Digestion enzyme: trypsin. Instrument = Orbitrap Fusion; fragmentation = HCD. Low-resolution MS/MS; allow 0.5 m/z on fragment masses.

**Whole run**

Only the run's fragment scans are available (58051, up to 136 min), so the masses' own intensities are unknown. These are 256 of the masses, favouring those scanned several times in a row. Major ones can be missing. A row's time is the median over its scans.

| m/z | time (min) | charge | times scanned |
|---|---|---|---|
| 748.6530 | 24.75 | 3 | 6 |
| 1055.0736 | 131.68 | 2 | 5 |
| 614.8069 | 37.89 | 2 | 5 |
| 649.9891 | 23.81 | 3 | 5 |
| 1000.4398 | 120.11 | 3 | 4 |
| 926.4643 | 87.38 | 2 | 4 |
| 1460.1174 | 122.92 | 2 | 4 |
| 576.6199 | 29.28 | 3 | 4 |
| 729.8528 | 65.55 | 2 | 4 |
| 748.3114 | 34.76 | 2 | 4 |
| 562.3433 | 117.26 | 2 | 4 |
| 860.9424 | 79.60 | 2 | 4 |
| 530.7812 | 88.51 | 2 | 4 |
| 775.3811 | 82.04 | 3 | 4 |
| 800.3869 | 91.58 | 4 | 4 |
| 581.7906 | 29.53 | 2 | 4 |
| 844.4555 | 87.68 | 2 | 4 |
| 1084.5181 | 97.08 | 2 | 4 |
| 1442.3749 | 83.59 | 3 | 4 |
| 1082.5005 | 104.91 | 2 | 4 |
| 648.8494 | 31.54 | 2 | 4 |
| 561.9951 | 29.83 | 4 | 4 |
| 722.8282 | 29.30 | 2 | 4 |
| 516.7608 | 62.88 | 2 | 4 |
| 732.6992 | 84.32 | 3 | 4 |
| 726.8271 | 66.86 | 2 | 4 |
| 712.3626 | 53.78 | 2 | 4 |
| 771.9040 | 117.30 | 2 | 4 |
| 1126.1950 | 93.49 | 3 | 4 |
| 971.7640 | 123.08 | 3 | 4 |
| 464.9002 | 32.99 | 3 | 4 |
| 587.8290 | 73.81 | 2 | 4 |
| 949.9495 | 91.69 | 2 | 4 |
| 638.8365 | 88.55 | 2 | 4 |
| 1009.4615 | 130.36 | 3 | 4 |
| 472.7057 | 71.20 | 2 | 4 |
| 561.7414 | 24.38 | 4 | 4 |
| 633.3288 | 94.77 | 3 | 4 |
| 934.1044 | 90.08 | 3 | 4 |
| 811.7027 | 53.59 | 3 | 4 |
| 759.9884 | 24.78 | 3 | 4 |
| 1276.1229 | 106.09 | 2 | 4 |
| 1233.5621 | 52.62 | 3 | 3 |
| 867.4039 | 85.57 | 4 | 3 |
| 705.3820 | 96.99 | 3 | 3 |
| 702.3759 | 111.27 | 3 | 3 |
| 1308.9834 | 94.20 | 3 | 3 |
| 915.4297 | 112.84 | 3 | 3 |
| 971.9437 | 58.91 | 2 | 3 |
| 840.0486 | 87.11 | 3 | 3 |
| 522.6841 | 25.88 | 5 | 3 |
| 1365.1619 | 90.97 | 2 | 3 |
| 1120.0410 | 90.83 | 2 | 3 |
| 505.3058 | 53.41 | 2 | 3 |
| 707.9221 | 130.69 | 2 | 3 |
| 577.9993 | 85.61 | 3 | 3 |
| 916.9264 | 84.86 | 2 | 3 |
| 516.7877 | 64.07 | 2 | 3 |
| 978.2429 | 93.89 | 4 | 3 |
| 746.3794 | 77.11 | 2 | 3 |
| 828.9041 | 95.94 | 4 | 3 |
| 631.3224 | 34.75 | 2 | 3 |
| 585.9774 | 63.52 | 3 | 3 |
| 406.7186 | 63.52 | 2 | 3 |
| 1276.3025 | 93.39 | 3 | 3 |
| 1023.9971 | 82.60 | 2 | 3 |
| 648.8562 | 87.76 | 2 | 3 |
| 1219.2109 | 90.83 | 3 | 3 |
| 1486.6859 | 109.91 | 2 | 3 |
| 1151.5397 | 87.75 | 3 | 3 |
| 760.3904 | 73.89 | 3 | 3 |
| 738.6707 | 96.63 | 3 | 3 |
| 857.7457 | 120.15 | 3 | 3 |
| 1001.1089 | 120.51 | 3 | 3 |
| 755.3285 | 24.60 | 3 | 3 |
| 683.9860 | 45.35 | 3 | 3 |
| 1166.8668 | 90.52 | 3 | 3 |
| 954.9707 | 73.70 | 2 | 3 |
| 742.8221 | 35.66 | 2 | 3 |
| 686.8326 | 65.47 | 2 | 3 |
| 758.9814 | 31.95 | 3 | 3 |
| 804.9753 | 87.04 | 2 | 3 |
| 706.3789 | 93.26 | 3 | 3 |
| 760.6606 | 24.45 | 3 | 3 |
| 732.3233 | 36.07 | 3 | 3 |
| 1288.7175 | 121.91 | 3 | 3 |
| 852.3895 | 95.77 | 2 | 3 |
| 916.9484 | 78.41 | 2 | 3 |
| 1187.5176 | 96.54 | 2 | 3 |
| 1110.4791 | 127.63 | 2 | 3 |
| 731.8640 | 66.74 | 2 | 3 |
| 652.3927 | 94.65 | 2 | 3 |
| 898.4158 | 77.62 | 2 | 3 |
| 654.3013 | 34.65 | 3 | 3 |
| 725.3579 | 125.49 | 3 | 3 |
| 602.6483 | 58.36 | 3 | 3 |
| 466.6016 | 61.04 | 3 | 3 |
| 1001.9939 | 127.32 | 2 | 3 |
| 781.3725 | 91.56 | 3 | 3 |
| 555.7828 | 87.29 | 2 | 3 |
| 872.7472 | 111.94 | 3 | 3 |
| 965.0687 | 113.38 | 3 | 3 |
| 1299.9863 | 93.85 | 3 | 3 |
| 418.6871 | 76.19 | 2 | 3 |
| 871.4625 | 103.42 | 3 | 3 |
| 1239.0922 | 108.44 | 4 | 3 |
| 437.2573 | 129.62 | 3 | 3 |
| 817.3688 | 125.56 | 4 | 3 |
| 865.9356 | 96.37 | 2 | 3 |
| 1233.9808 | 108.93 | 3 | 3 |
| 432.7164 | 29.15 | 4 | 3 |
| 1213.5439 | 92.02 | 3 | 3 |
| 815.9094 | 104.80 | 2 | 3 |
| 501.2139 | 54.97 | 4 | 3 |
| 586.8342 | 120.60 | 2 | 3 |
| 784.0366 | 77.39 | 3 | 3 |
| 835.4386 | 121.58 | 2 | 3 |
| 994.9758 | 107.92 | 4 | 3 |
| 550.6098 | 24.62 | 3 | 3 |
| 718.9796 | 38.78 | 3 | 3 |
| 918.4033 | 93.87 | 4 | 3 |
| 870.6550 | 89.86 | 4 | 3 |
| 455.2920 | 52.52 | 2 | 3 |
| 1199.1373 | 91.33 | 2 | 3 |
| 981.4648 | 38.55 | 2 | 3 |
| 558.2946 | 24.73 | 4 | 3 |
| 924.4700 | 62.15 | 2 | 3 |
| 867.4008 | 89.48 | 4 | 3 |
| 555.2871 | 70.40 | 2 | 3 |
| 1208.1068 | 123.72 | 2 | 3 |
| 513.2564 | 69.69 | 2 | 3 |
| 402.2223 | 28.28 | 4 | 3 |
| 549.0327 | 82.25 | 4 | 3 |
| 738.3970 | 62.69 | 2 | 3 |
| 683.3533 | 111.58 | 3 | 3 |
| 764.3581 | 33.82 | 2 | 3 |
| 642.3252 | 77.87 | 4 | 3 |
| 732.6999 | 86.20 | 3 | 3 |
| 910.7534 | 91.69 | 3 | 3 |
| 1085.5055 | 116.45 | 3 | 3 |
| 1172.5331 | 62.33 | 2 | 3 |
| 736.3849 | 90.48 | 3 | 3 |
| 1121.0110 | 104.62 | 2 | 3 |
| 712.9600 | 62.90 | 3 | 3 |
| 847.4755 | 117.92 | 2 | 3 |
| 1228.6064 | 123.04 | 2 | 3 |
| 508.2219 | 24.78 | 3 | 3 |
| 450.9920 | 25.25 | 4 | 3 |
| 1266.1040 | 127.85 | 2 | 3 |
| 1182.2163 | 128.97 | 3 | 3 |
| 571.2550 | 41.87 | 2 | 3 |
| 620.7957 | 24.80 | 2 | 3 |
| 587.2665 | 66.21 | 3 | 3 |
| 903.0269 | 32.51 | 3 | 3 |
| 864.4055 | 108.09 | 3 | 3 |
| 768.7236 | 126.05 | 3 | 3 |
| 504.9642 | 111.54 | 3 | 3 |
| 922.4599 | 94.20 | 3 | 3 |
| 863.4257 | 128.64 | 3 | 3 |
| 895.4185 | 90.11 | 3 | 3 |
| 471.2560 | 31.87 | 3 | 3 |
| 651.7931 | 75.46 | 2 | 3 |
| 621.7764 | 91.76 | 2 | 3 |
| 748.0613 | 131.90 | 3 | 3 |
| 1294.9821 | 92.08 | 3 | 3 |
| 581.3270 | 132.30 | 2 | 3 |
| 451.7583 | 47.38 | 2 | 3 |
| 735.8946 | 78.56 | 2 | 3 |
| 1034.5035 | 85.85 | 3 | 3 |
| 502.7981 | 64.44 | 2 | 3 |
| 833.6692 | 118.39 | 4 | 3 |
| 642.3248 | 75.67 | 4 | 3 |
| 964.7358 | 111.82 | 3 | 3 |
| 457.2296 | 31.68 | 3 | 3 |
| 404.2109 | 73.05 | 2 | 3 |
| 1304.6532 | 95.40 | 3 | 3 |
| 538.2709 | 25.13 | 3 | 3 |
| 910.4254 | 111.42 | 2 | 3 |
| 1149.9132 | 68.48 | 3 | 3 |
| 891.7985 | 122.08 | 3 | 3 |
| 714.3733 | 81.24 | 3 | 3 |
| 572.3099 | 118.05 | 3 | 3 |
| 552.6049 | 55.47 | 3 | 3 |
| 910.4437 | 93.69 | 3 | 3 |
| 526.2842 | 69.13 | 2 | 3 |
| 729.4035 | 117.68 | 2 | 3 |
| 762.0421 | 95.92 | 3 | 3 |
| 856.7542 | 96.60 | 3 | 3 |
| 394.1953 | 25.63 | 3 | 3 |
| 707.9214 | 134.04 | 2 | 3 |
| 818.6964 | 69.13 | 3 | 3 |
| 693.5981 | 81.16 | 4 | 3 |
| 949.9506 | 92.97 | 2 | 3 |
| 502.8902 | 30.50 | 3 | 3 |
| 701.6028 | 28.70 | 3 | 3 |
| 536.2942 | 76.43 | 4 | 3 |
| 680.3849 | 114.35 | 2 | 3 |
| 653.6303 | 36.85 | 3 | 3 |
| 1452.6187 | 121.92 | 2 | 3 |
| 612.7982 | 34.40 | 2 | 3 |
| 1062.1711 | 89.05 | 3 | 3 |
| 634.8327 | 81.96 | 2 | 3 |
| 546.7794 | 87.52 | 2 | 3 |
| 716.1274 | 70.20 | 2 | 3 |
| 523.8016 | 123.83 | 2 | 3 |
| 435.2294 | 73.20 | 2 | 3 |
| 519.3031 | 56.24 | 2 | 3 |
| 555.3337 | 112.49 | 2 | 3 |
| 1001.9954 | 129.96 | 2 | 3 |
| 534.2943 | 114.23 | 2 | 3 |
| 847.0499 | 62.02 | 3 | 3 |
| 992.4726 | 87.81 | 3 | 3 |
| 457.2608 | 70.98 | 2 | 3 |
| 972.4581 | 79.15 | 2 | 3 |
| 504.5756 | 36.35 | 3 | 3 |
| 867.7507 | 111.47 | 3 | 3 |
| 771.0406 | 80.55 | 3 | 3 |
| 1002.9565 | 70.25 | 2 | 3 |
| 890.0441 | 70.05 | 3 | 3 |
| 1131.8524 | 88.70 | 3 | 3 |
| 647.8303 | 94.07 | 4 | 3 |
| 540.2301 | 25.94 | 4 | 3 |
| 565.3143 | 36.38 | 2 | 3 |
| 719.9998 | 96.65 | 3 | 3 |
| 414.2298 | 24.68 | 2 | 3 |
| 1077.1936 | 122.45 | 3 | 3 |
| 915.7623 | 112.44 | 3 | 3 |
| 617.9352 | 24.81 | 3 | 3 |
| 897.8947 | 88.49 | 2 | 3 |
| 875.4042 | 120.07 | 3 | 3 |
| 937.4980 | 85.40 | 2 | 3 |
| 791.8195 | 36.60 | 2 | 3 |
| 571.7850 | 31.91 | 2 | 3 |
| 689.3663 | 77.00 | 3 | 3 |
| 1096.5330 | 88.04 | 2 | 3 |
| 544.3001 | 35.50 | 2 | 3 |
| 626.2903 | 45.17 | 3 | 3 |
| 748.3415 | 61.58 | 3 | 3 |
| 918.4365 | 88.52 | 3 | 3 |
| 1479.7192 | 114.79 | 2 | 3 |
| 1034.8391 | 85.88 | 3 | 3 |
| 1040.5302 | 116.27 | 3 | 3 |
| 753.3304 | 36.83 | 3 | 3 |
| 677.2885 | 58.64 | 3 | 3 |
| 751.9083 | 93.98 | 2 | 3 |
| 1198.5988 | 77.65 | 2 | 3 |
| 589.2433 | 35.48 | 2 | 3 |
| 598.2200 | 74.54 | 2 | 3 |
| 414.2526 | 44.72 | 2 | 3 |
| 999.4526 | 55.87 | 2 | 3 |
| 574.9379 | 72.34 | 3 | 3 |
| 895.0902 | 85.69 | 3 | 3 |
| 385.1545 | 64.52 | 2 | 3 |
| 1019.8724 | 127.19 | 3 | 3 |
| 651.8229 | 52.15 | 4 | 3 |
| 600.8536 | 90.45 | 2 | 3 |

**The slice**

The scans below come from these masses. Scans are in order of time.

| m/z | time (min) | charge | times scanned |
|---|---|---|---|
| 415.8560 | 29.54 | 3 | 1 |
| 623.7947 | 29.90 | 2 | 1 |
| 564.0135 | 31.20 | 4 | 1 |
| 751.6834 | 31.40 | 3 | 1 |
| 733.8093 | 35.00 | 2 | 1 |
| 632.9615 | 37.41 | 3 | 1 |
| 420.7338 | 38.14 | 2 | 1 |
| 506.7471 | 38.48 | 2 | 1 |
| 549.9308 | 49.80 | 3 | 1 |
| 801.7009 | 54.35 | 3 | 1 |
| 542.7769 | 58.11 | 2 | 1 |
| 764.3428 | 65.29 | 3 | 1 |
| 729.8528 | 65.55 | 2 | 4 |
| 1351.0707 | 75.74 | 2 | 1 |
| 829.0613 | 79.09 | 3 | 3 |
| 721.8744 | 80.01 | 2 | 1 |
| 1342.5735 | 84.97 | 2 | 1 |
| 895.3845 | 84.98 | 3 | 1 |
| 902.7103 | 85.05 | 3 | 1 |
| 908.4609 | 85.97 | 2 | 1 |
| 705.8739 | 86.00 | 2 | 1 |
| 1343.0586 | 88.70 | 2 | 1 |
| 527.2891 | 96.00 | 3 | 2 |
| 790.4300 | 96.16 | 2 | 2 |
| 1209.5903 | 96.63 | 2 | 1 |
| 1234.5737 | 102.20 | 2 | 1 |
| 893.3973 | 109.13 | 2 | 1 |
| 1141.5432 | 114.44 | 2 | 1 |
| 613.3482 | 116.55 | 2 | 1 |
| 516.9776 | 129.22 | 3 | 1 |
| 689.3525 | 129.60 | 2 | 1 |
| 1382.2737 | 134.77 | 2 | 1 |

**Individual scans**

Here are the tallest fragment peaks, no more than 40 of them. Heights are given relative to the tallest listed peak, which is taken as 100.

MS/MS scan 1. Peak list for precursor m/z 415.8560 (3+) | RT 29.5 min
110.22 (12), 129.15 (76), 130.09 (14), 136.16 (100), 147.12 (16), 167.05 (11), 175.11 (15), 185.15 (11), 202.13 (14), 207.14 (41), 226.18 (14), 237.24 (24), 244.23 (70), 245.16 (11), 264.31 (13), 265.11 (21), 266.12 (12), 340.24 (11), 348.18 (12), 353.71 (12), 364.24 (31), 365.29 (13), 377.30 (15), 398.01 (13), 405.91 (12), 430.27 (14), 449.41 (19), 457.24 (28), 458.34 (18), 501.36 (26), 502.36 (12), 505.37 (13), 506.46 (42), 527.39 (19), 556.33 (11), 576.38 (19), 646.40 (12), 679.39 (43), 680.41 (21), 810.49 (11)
Assigned peaks: 175.11 [y1], 377.30 [y3], 505.37 [y4], 576.38 [y5], 679.39 [y6], 340.24 [y6++], 810.49 [y7], 405.91 [y7++], 449.41 [y8++], 506.46 [y10++], 527.39 [b11-H2O++], 207.14 [a2], 136.16 [Imm-Y], 680.41 [y6 iso1]
Best match: AYGGSMCAKCVR (90%)

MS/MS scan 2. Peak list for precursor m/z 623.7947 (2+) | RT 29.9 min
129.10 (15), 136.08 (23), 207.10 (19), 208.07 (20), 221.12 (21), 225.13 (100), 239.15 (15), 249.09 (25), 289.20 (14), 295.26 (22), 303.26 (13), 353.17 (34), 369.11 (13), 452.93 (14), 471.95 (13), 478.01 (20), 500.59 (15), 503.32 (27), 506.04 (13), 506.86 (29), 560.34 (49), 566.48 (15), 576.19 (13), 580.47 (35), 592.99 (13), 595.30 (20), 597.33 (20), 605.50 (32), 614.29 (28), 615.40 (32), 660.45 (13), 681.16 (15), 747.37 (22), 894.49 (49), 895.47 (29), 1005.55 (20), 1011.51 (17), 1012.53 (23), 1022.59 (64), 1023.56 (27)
Assigned peaks: 303.26 [y2], 660.45 [y5], 747.37 [y6], 894.49 [y7], 1022.59 [y8], 580.47 [y9++], 225.13 [b2], 353.17 [b3], 207.10 [b2-H2O], 895.47 [y7 iso1], 1023.56 [y8 iso1]
Best match: SHQFSDLEQR (99%)

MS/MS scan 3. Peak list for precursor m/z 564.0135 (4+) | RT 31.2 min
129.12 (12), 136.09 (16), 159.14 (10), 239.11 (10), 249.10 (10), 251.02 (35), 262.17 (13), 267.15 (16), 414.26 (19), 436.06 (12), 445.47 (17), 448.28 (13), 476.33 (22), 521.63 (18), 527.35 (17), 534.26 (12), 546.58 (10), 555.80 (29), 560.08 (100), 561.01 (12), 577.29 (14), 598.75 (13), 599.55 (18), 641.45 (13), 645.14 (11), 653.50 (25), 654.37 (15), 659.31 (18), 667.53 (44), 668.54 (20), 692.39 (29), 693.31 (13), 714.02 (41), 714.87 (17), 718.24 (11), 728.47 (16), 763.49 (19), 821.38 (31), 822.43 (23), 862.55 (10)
Assigned peaks: 262.17 [y2], 448.28 [y4], 577.29 [y5], 692.39 [y6], 821.38 [y7], 714.02 [y12++], 763.49 [y13++], 414.26 [b4], 527.35 [b5], 641.45 [b6], 728.47 [b7], 534.26 [b10++], 598.75 [b11++], 667.53 [b12++], 521.63 [b14+++], 693.31 [y6 iso1]
Best match: RVSALNSVHCEHVEDEGESR (90%)

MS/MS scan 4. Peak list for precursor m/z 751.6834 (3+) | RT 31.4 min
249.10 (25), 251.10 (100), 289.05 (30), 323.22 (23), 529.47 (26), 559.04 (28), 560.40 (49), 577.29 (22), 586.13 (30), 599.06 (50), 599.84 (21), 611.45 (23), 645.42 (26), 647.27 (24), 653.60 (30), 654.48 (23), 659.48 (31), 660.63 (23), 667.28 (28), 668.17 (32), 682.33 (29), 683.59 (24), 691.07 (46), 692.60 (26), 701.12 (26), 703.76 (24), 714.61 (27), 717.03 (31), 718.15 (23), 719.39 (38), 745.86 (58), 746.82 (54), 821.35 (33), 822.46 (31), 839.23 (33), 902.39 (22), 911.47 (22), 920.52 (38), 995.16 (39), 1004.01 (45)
The same neutral mass as scan 3, at another charge and at about the same time. The peaks in common include scan 3's b11++, b12++, y5, y6 and y7.
Assigned peaks: 577.29 [y5], 692.60 [y6], 821.35 [y7], 920.52 [y8], 529.47 [y9++], 645.42 [y11++], 599.06 [b11++], 667.28 [b12++], 717.03 [b13++], 839.23 [b15++], 902.39 [y8-H2O], 911.47 [y16-H2O++], 745.86 [precursor-H2O+++]
Best match: RVSALNSVHCEHVEDEGESR (90%)

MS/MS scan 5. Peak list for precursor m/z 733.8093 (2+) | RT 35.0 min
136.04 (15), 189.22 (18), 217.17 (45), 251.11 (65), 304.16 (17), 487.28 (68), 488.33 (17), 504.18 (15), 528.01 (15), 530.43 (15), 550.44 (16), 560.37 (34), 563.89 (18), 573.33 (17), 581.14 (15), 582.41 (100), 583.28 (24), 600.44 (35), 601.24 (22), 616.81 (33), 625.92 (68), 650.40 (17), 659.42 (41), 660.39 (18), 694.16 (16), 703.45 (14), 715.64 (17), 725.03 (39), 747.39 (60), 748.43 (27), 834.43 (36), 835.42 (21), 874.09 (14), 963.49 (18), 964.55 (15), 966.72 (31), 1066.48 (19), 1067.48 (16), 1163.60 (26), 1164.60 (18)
Assigned peaks: 487.28 [y4], 650.40 [y5], 747.39 [y6], 834.43 [y7], 963.49 [y8], 1066.48 [y9], 1163.60 [y10], 582.41 [y10++], 625.92 [y11++], 217.17 [b2], 304.16 [b3], 504.18 [b5], 573.33 [y10-H2O++], 189.22 [a2], 725.03 [precursor-H2O++], 136.04 [Imm-Y], 488.33 [y4 iso1], 748.43 [y6 iso1], 835.42 [y7 iso1], 1067.48 [y9 iso1], 1164.60 [y10 iso1]
Best match: SESPCESPYPNEK (90%)

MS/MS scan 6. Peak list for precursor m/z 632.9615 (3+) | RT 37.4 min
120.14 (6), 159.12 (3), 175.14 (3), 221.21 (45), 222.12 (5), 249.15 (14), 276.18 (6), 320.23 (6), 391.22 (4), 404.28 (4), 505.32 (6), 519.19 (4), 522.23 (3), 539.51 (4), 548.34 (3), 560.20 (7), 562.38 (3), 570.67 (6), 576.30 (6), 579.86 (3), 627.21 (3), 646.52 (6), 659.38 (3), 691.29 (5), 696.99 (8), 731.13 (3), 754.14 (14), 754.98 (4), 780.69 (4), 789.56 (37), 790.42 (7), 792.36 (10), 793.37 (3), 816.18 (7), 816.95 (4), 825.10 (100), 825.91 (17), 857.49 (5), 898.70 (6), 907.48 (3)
Assigned peaks: 175.14 [y1], 276.18 [y2], 404.28 [y3], 519.19 [y4], 792.36 [y7], 907.48 [y8], 646.52 [y11++], 696.99 [y12++], 754.14 [y13++], 789.56 [y14++], 825.10 [y15++], 249.15 [b2], 320.23 [b3], 391.22 [b4], 505.32 [b5], 857.49 [b8-H2O], 221.21 [a2], 120.14 [Imm-F], 793.37 [y7 iso1]
Best match: TFAANTIRDN[+0.9840]GTDDQTR (95%)

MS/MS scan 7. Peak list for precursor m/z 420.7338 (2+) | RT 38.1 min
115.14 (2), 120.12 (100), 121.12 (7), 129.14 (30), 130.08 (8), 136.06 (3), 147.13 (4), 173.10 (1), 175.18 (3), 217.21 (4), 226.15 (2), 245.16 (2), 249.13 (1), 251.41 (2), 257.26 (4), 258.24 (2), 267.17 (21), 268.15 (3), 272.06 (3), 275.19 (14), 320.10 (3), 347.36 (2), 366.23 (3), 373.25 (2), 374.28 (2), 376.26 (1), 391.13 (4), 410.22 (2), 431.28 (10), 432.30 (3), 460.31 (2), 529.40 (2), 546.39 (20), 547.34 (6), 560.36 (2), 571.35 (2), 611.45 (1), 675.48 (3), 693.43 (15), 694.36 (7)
Assigned peaks: 147.13 [y1], 275.19 [y2], 431.28 [y4], 546.39 [y5], 693.43 [y6], 694.36 [b6], 129.14 [y1-H2O], 257.26 [y2-H2O], 675.48 [y6-H2O], 267.17 [a2], 432.30 [y4 iso1], 547.34 [y5 iso1]
Best match: FFDGVKK (99%)

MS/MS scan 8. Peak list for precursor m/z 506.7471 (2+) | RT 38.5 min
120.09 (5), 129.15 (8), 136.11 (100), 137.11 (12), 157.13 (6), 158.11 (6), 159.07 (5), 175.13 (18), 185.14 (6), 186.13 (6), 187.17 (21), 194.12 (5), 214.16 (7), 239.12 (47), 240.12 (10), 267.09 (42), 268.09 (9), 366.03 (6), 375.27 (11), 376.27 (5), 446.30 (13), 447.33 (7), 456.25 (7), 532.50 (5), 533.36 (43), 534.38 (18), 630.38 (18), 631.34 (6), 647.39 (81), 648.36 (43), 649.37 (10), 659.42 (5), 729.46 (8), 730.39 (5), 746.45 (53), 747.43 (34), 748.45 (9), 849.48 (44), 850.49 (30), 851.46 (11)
Assigned peaks: 175.13 [y1], 375.27 [y3], 446.30 [y4], 533.36 [y5], 647.39 [y6], 746.45 [y7], 849.48 [y8], 267.09 [b2], 157.13 [y1-H2O], 630.38 [y6-NH3], 729.46 [y7-NH3], 239.12 [a2], 534.38 [y5 iso1], 631.34 [y6-NH3 iso1], 648.36 [y6 iso1], 850.49 [y8 iso1]
Best match: YCVNSASLR (90%)

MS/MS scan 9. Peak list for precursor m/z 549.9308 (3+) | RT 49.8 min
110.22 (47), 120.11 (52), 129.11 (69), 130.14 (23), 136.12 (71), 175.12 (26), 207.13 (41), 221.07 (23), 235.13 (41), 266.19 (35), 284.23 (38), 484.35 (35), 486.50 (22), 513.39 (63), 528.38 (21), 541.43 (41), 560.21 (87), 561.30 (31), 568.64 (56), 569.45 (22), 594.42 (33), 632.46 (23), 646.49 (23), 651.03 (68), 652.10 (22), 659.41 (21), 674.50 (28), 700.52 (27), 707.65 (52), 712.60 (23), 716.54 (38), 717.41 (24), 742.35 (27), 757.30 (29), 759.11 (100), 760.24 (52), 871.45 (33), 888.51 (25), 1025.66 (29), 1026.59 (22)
Assigned peaks: 284.23 [y2], 484.35 [y4], 1025.66 [y8], 513.39 [y8++], 651.03 [y10++], 707.65 [y11++], 759.11 [y12++], 235.13 [b2], 129.11 [y1-H2O], 266.19 [y2-H2O], 207.13 [a2], 888.51 [y7 or b7], 110.22 [Imm-H], 120.11 [Imm-F], 136.12 [Imm-Y], 1026.59 [y8 iso1]
Best match: MCIFQHQYLAEHK (90%)

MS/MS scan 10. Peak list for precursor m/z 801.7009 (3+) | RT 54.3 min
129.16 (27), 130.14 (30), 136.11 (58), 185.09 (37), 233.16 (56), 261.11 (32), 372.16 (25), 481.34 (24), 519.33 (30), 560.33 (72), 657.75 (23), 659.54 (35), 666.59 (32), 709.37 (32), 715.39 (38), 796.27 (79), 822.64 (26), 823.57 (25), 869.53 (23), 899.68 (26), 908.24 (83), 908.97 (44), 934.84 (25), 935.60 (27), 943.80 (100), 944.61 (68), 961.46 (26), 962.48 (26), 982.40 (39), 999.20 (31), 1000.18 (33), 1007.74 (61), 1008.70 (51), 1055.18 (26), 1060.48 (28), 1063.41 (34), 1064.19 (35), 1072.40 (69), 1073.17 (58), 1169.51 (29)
Assigned peaks: 519.33 [y5], 961.46 [y9], 481.34 [y9++], 1060.48 [y10], 908.24 [y17++], 943.80 [y18++], 1007.74 [y19++], 129.16 [y1-H2O], 962.48 [b18-H2O++], 233.16 [a2], 261.11 [y2 or b2], 372.16 [b3-H2O or y7++], 715.39 [y20+++ or b20+++], 1072.40 [y20++ or b20++]
Best match: EMEQAGLRPSLMVDCSHGNSNK (90%)

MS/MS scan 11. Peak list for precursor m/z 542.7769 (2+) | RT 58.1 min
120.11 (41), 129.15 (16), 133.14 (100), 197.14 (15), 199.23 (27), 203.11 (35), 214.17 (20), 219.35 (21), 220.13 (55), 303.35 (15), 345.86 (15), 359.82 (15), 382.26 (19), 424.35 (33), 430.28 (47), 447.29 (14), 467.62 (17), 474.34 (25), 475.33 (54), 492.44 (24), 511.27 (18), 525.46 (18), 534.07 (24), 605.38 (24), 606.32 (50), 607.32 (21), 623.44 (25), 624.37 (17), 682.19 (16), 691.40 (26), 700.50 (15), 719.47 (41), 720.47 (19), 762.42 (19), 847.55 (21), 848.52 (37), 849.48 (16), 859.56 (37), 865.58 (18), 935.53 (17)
Assigned peaks: 133.14 [y1], 220.13 [y2], 492.44 [b4], 623.44 [b5], 865.58 [b7], 474.34 [b4-H2O], 475.33 [b4-NH3], 605.38 [b5-H2O], 719.47 [b6-NH3], 847.55 [b7-H2O], 848.52 [b7-NH3], 935.53 [b8-NH3], 214.17 [a2], 534.07 [precursor-H2O++], 720.47 [b6-NH3 iso1], 849.48 [b7-NH3 iso1]
Best match: QIIHMLESN (99%)

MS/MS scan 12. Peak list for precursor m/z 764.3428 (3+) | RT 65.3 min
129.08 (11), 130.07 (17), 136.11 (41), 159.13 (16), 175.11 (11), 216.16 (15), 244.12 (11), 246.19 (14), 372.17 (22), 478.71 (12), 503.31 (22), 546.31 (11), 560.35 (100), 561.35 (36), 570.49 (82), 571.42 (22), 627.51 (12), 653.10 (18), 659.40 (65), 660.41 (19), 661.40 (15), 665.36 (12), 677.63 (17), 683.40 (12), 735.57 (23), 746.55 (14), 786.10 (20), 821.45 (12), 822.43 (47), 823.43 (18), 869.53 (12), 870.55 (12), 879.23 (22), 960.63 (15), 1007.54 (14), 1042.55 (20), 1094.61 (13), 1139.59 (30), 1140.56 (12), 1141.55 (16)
Assigned peaks: 175.11 [y1], 246.19 [y2], 159.13 [y3++], 546.31 [y6], 661.40 [y7], 1042.55 [y10], 1139.59 [y11], 570.49 [y11++], 627.51 [y12++], 735.57 [y14++], 786.10 [y15++], 821.45 [y16++], 879.23 [y17++], 960.63 [y18++], 683.40 [y19+++], 244.12 [b2], 372.17 [b3], 822.43 [b7], 216.16 [a2], 136.11 [Imm-Y], 823.43 [b7 iso1], 1140.56 [y11 iso1]
Best match: NEQYDATLCNPPFHDSAAAAR (90%)

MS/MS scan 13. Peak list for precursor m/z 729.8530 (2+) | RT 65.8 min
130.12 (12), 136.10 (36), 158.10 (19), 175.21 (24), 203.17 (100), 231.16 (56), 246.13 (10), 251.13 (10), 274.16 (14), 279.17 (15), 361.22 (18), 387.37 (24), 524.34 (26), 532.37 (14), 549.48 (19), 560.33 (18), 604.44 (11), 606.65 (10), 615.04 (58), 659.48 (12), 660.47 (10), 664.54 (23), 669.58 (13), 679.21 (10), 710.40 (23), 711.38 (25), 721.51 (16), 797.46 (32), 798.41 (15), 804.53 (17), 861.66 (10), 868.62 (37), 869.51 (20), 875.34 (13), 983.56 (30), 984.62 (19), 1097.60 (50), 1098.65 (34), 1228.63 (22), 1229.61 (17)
Assigned peaks: 175.21 [y1], 274.16 [y2], 387.37 [y3], 524.34 [y4], 710.40 [y5], 797.46 [y6], 868.62 [y7], 983.56 [y8], 1097.60 [y9], 549.48 [y9++], 1228.63 [y10], 615.04 [y10++], 664.54 [y11++], 231.16 [b2], 158.10 [y1-NH3], 203.17 [a2], 798.41 [y6 iso1], 869.51 [y7 iso1], 984.62 [y8 iso1], 1098.65 [y9 iso1], 1229.61 [y10 iso1]
Best match: MVMNDASWHLVR (99%)

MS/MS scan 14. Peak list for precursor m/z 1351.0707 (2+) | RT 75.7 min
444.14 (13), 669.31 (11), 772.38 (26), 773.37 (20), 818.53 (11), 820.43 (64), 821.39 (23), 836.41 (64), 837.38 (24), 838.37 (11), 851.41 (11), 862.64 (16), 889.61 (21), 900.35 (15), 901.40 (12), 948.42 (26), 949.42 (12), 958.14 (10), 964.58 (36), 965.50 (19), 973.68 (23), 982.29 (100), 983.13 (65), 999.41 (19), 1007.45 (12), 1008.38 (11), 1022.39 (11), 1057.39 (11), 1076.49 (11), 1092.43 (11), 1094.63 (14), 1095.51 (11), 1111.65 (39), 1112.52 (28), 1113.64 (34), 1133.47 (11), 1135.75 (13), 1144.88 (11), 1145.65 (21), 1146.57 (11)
Assigned peaks: 820.43 [y8], 948.42 [y10], 1092.43 [b10], 821.39 [y8 iso1], 949.42 [y10 iso1]
Best match: NVGSFDNNDENVGSGM[+15.9949]VGAPACGDVMK at M+1 (35%) / NVGSFDNNDENVGSGMVGAPACGDVM[+15.9949]K at M+1 (15%)

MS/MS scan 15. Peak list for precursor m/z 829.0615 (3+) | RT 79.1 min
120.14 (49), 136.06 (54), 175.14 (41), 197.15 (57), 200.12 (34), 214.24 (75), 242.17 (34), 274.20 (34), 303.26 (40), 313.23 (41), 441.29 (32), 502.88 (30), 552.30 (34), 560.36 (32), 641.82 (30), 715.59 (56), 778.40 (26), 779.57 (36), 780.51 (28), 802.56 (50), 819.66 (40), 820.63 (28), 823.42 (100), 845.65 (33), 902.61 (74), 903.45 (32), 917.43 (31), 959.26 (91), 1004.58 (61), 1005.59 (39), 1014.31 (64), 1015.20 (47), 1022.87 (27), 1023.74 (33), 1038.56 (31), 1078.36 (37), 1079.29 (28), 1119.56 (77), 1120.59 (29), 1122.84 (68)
Assigned peaks: 175.14 [y1], 303.26 [y2], 802.56 [y6], 917.43 [y7], 1004.58 [y8], 502.88 [y8++], 1119.56 [y9], 560.36 [y9++], 641.82 [y10++], 715.59 [y11++], 845.65 [y13++], 902.61 [y14++], 959.26 [y15++], 1022.87 [y16++], 1122.84 [y18++], 242.17 [b2], 313.23 [b3], 441.29 [b4], 552.30 [b5-NH3], 778.40 [b7-H2O], 1038.56 [b9-H2O], 214.24 [a2], 823.42 [precursor-H2O+++], 120.14 [Imm-F], 136.06 [Imm-Y], 1005.59 [y8 iso1], 1120.59 [y9 iso1]
Best match: QLAQQLNMEFYDSDQEIEKR (99%)

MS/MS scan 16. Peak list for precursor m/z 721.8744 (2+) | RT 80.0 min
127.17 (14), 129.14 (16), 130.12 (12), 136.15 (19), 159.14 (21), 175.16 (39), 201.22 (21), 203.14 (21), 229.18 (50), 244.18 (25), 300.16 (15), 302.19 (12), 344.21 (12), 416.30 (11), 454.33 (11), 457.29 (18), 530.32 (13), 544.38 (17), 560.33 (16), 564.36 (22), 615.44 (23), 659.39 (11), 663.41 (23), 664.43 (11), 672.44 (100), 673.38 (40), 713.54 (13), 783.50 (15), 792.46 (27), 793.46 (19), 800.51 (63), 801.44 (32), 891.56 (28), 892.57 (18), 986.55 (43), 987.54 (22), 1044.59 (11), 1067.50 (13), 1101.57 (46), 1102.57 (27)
Assigned peaks: 175.16 [y1], 416.30 [y3], 544.38 [y4], 615.44 [y5], 672.44 [y6], 800.51 [y7], 986.55 [y8], 1101.57 [y9], 229.18 [b2], 457.29 [b4], 783.50 [y7-NH3], 201.22 [a2], 159.14 [Imm-W], 673.38 [y6 iso1], 801.44 [y7 iso1], 987.54 [y8 iso1], 1102.57 [y9 iso1]
Best match: LDIDWQGAQQIR (99%)

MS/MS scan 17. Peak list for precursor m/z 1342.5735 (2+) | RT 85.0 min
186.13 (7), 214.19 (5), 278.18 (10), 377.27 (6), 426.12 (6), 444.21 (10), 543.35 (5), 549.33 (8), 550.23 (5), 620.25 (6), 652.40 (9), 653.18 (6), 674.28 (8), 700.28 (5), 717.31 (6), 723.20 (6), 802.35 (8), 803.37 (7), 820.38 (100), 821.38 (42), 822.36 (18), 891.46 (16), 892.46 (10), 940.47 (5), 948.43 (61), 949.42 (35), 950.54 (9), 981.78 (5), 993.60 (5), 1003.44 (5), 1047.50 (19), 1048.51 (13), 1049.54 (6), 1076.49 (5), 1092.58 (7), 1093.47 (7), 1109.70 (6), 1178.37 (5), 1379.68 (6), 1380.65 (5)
Assigned peaks: 278.18 [y2], 377.27 [y3], 549.33 [y5], 652.40 [y6], 820.38 [y8], 891.46 [y9], 948.43 [y10], 1047.50 [y11], 1379.68 [y15], 214.19 [b2], 620.25 [b6], 1092.58 [b10], 802.35 [y8-H2O], 717.31 [b7-NH3], 186.13 [a2], 821.38 [y8 iso1], 892.46 [y9 iso1], 949.42 [y10 iso1], 1048.51 [y11 iso1], 1380.65 [y15 iso1]
Best match: NVGSFDNNDENVGSGMVGAPACGDVMK (90%)

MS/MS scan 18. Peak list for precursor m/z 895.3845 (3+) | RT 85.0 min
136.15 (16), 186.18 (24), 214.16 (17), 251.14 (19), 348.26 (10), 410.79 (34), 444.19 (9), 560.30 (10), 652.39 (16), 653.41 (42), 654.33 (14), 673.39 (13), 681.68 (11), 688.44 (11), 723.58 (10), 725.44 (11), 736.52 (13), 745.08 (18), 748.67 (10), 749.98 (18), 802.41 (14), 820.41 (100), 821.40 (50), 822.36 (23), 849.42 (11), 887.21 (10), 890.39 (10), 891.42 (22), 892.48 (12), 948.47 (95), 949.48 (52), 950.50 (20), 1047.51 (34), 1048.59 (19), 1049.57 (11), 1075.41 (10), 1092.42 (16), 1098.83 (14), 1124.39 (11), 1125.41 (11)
Same neutral mass as scan 17, at another charge and at about the same time. Recurring here: that scan's b2, b10, y6, y8, y9, y10 and y11.
Assigned peaks: 652.39 [y6], 820.41 [y8], 410.79 [y8++], 891.42 [y9], 948.47 [y10], 1047.51 [y11], 214.16 [b2], 136.15 [b3++], 1092.42 [b10], 725.44 [b14++], 802.41 [y8-H2O], 1075.41 [b10-NH3], 745.08 [b15-H2O++], 186.18 [a2], 821.40 [y8 iso1], 892.48 [y9 iso1], 949.48 [y10 iso1], 1048.59 [y11 iso1]
Best match: NVGSFDNNDENVGSGMVGAPACGDVMK (90%)

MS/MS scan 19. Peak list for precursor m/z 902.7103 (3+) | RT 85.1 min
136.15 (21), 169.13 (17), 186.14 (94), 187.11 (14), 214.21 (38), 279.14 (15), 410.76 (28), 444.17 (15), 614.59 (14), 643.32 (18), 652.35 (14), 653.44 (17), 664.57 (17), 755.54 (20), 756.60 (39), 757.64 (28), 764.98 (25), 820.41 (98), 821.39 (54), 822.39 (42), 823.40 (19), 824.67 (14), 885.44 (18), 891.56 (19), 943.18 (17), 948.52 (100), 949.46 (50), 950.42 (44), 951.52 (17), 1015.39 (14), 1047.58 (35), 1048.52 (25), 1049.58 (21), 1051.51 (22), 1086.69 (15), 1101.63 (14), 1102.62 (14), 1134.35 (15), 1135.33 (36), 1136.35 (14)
Assigned peaks: 652.35 [y6], 820.41 [y8], 410.76 [y8++], 891.56 [y9], 948.52 [y10], 1047.58 [y11], 1101.63 [y22++], 214.21 [b2], 136.15 [b3++], 664.57 [b12++], 764.98 [b15++], 186.14 [a2], 821.39 [y8 iso1], 949.46 [y10 iso1], 1048.52 [y11 iso1]
Best match: NVGSFDNNDENVGSGMVGAPACGDVMK and a sodium ion in place of a proton (+21.982 Da), position not fixed by the fragments (40%)

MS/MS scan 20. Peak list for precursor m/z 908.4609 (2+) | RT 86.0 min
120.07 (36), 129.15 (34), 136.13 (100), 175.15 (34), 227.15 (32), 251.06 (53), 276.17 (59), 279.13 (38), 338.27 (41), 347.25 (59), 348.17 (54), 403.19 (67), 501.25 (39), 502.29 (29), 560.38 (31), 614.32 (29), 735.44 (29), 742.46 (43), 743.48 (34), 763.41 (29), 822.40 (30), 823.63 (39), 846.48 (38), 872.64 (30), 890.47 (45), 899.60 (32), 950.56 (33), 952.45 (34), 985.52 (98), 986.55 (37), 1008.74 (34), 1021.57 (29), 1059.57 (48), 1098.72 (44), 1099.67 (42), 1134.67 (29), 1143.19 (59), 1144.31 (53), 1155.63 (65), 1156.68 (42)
Assigned peaks: 175.15 [y1], 501.25 [y5], 614.32 [y6], 742.46 [y8], 985.52 [y11], 1098.72 [y12], 1155.63 [y13], 735.44 [y15++], 276.17 [y2 or b2], 347.25 [y3 or b3], 899.60 [precursor-H2O++], 986.55 [y11 iso1], 1156.68 [y13 iso1]
Best match: FQAWQGLGADGAIGPATR (98%)

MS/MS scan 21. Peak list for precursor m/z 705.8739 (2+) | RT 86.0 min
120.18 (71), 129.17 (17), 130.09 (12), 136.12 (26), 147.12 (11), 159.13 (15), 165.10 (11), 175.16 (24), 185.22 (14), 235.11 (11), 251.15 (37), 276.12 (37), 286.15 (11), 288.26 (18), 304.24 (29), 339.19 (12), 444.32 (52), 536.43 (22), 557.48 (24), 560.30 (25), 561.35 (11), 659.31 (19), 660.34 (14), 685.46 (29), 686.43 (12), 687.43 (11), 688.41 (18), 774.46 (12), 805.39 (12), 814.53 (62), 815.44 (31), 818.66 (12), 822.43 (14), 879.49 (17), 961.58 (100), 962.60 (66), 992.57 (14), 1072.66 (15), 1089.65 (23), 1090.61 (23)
Assigned peaks: 288.26 [y2], 444.32 [y4], 557.48 [y5], 685.46 [y6], 814.53 [y7], 961.58 [y8], 1089.65 [y9], 1072.66 [y9-NH3], 304.24 [b3-H2O], 147.12 [a2], 175.16 [b2 or y1], 120.18 [Imm-F], 686.43 [y6 iso1], 815.44 [y7 iso1], 962.60 [y8 iso1]
Best match: SSFQFEQIGVIR (99%)

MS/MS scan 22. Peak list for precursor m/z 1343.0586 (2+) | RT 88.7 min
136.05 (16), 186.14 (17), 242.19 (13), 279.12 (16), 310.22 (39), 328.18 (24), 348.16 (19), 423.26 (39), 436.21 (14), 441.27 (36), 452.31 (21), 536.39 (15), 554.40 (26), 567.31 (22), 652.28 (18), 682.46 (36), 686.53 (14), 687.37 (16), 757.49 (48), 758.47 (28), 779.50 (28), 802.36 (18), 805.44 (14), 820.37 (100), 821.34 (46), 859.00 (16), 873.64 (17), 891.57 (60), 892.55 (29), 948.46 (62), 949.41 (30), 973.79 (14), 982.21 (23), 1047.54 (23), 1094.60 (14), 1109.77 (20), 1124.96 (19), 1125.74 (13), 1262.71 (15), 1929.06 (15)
Assigned peaks: 652.28 [y6], 820.37 [y8], 891.57 [y9], 948.46 [y10], 1047.54 [y11], 802.36 [y8-H2O], 186.14 [a2], 821.34 [y8 iso1], 892.55 [y9 iso1], 949.41 [y10 iso1]
Best match: NVGSFDNNDEN[+0.9840]VGSGMVGAPACGDVMK (20%) / NVGSFDN[+0.9840]NDENVGSGMVGAPACGDVMK (15%) / NVGSFDNN[+0.9840]DENVGSGMVGAPACGDVMK (15%) / N[+0.9840]VGSFDNNDENVGSGMVGAPACGDVMK (10%)

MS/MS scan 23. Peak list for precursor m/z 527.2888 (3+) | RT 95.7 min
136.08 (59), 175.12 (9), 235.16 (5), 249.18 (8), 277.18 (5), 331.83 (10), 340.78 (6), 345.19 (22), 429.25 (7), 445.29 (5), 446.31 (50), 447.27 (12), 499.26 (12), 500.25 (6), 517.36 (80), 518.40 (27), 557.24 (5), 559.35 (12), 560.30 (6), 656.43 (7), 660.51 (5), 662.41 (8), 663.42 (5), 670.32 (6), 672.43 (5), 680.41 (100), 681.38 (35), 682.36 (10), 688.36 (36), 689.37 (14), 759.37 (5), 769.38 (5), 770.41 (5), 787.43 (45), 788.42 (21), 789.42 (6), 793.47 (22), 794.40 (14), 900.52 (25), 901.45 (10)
Assigned peaks: 175.12 [y1], 345.19 [y3], 446.31 [y4], 517.36 [y5], 680.41 [y6], 340.78 [y6++], 793.47 [y7], 559.35 [b5], 688.36 [b6], 787.43 [b7], 900.52 [b8], 499.26 [y5-H2O], 662.41 [y6-H2O], 670.32 [b6-H2O], 769.38 [b7-H2O], 136.08 [Imm-Y], 447.27 [y4 iso1], 518.40 [y5 iso1], 681.38 [y6 iso1], 689.37 [b6 iso1], 788.42 [b7 iso1], 794.40 [y7 iso1], 901.45 [b8 iso1]
Best match: DKAMLEVLYATGLR (99%)

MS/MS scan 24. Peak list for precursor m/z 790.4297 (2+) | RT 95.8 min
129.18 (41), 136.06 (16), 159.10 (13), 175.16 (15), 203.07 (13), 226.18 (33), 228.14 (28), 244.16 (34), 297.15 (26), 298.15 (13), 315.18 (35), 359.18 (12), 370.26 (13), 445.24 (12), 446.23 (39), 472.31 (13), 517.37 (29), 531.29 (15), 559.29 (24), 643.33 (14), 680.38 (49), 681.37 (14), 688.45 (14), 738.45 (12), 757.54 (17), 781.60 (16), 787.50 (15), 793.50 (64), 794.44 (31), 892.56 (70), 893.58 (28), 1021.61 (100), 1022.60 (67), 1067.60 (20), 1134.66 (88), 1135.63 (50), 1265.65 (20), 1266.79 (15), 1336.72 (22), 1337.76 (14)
The same neutral mass as scan 23, at another charge and at about the same time. Shared peaks include that scan's b5, b6, b7, y1, y5, y6 and y7.
Assigned peaks: 175.16 [y1], 517.37 [y5], 680.38 [y6], 793.50 [y7], 892.56 [y8], 1021.61 [y9], 1134.66 [y10], 1265.65 [y11], 1336.72 [y12], 244.16 [b2], 315.18 [b3], 559.29 [b5], 688.45 [b6], 787.50 [b7], 226.18 [b2-H2O], 297.15 [b3-H2O], 531.29 [a5], 446.23 [b4 or y4], 781.60 [precursor-H2O++], 136.06 [Imm-Y], 681.37 [y6 iso1], 794.44 [y7 iso1], 893.58 [y8 iso1], 1022.60 [y9 iso1], 1135.63 [y10 iso1], 1266.79 [y11 iso1], 1337.76 [y12 iso1]
Best match: DKAMLEVLYATGLR (99%)

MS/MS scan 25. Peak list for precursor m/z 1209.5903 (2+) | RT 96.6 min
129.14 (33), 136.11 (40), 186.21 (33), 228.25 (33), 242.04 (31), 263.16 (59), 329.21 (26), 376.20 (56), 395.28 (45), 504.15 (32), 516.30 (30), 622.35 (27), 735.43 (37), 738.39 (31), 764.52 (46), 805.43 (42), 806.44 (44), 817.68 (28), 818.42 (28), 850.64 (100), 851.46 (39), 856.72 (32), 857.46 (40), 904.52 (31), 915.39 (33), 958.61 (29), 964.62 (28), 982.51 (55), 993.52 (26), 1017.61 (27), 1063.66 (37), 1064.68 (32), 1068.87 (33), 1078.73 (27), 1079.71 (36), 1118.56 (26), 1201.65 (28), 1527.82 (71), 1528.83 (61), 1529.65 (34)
Assigned peaks: 395.28 [y3], 622.35 [y5], 735.43 [y6], 1063.66 [y9], 1527.82 [y13], 764.52 [y13++], 1078.73 [y19++], 263.16 [b2], 376.20 [b3], 504.15 [b4], 1017.61 [a10], 136.11 [Imm-Y], 1528.83 [y13 iso1]
Best match: DFLQSDGKPGYFAQELQVYGR (90%)

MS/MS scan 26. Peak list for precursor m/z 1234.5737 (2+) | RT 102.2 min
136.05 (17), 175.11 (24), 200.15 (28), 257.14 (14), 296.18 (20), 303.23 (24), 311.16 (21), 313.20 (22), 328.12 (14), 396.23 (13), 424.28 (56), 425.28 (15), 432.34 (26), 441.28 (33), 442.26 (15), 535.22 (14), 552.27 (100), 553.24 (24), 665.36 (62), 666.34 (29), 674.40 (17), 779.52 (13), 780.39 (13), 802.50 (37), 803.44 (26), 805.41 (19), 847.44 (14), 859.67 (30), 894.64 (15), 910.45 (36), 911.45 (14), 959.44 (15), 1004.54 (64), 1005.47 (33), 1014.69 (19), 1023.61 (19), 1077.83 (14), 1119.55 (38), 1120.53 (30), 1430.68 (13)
Against scan 15, the neutral mass is about 17.03 Da lighter. Recurring here: scan 15's y1, y2, y6, y8 and y9. Shifted by that mass: scan 15's b3 to 296.18, b4 to 424.28.
Assigned peaks: 175.11 [y1], 303.23 [y2], 432.34 [y3], 674.40 [y5], 802.50 [y6], 1004.54 [y8], 1119.55 [y9], 296.18 [b3], 424.28 [b4], 552.27 [b5], 665.36 [b6], 779.52 [b7], 910.45 [b8], 535.22 [b5-NH3], 396.23 [a4], 136.05 [Imm-Y], 425.28 [b4 iso1], 553.24 [b5 iso1], 666.34 [b6 iso1], 911.45 [b8 iso1], 1005.47 [y8 iso1], 1120.53 [y9 iso1]
Best match: [-17.0265]-QLAQQLNMEFYDSDQEIEKR (99%)

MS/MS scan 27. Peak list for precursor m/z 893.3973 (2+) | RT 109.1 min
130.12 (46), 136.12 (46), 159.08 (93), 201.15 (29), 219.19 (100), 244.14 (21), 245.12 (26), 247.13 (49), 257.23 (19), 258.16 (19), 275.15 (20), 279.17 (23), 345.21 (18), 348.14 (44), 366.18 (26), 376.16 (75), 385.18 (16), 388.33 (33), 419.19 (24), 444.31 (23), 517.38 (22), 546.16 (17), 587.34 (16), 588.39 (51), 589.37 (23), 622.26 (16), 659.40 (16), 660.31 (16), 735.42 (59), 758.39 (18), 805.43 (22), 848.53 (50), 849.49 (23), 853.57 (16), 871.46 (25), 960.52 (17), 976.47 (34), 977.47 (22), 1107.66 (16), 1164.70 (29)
Assigned peaks: 275.15 [y2], 388.33 [y3], 517.38 [y4], 588.39 [y5], 735.42 [y6], 848.53 [y7], 976.47 [y8], 1107.66 [y9], 1164.70 [y10], 247.13 [b2], 376.16 [b3], 622.26 [b5], 130.12 [y1-NH3], 257.23 [y2-H2O], 219.19 [a2], 348.14 [a3], 589.37 [y5 iso1], 849.49 [y7 iso1], 977.47 [y8 iso1]
Best match: MDEMDGMQLFAEIQK (99%)

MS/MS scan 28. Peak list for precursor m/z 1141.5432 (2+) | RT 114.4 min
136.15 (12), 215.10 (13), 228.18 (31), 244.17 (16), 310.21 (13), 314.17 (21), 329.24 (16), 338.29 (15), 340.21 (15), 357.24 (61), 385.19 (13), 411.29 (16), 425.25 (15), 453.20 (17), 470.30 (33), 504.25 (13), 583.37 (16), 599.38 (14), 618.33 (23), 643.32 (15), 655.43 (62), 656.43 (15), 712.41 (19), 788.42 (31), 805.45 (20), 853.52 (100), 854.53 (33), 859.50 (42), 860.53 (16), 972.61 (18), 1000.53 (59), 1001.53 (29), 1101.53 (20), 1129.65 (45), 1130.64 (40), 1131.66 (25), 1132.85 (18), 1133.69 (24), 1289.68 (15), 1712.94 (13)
Assigned peaks: 504.25 [y4], 618.33 [y5], 788.42 [y7], 859.50 [y8], 972.61 [y9], 1101.53 [y10], 1289.68 [y12], 215.10 [b2-H2O], 314.17 [b3-H2O], 860.53 [y8 iso1]
Best match: MTVLDNTAFGMELAGINAEER (90%)

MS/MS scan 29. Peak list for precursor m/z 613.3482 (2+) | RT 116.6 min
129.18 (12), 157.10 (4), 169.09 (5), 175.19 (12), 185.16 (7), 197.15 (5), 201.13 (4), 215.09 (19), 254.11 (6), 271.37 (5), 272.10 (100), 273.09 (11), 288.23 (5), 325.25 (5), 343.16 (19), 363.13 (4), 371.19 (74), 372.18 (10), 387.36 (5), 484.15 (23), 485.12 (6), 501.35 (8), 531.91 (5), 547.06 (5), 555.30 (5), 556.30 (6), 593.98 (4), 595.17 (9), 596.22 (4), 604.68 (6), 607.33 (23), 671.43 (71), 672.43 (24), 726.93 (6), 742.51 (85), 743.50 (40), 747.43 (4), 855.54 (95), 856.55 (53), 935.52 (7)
Assigned peaks: 372.18 [y3], 671.43 [y6], 855.54 [y8], 371.19 [b3], 555.30 [b5], 129.18 [y1-H2O], 215.09 [a2], 343.16 [a3], 672.43 [y6 iso1], 856.55 [y8 iso1]
Best match: QNKPSSVIQPK (40%) / EQIIVEKNPR (10%)

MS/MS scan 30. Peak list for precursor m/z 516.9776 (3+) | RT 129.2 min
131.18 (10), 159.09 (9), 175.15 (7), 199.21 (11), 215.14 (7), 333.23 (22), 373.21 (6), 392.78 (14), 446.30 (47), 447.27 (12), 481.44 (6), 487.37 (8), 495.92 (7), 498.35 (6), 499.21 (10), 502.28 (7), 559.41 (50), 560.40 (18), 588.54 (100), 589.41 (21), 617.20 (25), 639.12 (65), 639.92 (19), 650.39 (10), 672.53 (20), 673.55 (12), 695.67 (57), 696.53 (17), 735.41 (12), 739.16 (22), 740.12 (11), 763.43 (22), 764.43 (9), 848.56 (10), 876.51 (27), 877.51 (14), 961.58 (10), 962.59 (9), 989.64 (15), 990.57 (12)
Assigned peaks: 131.18 [y2++], 560.40 [y5], 373.21 [b3], 763.43 [b6], 876.51 [b7], 989.64 [b8], 588.54 [b10++], 764.43 [b6 iso1], 877.51 [b7 iso1], 990.57 [b8 iso1]
Best match: [+42.0106]-MKAKYVILSVLNK (95%)

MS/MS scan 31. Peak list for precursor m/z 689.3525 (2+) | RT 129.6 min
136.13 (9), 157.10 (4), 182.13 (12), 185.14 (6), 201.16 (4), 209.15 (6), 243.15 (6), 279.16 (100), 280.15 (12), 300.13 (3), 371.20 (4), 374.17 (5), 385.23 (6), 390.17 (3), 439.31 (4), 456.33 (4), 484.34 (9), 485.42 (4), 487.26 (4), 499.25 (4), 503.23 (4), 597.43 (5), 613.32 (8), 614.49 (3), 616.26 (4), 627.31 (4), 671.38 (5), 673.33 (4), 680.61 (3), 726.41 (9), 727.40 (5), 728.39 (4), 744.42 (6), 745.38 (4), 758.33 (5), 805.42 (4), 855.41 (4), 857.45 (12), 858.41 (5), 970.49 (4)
Assigned peaks: 182.13 [y1], 279.16 [y2], 185.14 [b2], 385.23 [b4], 484.34 [b5], 597.43 [b6], 726.41 [b7], 857.45 [b8], 970.49 [b9], 390.17 [y3-H2O], 503.23 [y4-H2O], 157.10 [a2], 456.33 [a5], 136.13 [Imm-Y], 858.41 [b8 iso1]
Best match: LAAEVLEMIEPY (99%)

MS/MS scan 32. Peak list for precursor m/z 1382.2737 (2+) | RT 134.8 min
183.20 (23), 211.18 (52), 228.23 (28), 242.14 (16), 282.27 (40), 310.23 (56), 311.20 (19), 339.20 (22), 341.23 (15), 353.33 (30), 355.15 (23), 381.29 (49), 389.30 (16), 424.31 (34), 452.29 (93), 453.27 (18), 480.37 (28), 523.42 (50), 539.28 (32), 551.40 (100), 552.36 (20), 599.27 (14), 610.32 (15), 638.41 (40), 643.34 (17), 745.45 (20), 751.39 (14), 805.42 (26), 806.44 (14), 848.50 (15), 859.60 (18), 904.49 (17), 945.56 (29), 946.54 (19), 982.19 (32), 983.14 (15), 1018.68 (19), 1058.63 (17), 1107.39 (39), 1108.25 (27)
Assigned peaks: 389.30 [y3], 745.45 [y6], 945.56 [y8], 1058.63 [y9], 1107.39 [y21++], 242.14 [b3], 339.20 [b4], 452.29 [b5], 551.40 [b6], 599.27 [y5-NH3], 424.31 [a5], 523.42 [a6], 453.27 [b5 iso1], 552.36 [b6 iso1], 946.54 [y8 iso1]
Best match: AVAPLVPAADALVLDSTTLSIEQVIEK (90%)

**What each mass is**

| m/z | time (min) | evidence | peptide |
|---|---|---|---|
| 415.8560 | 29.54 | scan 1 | AYGGSMCAKCVR |
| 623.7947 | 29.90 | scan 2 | SHQFSDLEQR |
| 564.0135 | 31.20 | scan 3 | RVSALNSVHCEHVEDEGESR |
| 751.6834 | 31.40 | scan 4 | RVSALNSVHCEHVEDEGESR |
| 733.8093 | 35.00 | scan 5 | SESPCESPYPNEK |
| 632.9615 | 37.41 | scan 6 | TFAANTIRDN[+0.9840]GTDDQTR |
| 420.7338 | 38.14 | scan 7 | FFDGVKK |
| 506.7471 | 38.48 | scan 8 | YCVNSASLR |
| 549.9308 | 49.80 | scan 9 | MCIFQHQYLAEHK |
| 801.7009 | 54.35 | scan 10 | EMEQAGLRPSLMVDCSHGNSNK |
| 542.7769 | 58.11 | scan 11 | QIIHMLESN |
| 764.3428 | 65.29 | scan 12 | NEQYDATLCNPPFHDSAAAAR |
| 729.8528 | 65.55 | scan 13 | MVMNDASWHLVR |
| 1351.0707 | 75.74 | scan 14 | NVGSFDNNDENVGSGM[+15.9949]VGAPACGDVMK at M+1 (only a guess) |
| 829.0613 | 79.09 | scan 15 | QLAQQLNMEFYDSDQEIEKR |
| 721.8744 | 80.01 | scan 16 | LDIDWQGAQQIR |
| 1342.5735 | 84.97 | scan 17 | NVGSFDNNDENVGSGMVGAPACGDVMK |
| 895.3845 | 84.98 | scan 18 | NVGSFDNNDENVGSGMVGAPACGDVMK |
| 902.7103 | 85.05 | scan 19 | NVGSFDNNDENVGSGMVGAPACGDVMK with a sodium ion in place of a proton (+21.982 Da) (unlocalised) (only a guess) |
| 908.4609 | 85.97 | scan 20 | FQAWQGLGADGAIGPATR |
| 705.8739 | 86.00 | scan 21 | SSFQFEQIGVIR |
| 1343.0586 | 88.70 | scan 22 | NVGSFDNNDEN[+0.9840]VGSGMVGAPACGDVMK (only a guess) |
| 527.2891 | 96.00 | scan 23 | DKAMLEVLYATGLR |
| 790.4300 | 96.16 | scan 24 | DKAMLEVLYATGLR |
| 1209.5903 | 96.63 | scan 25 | DFLQSDGKPGYFAQELQVYGR |
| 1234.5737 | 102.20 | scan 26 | [-17.0265]-QLAQQLNMEFYDSDQEIEKR |
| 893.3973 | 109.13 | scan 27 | MDEMDGMQLFAEIQK |
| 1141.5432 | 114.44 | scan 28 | MTVLDNTAFGMELAGINAEER |
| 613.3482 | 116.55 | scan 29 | QNKPSSVIQPK (only a guess) |
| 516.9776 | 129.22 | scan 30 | [+42.0106]-MKAKYVILSVLNK |
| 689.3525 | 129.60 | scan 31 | LAAEVLEMIEPY |
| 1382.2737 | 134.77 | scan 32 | AVAPLVPAADALVLDSTTLSIEQVIEK |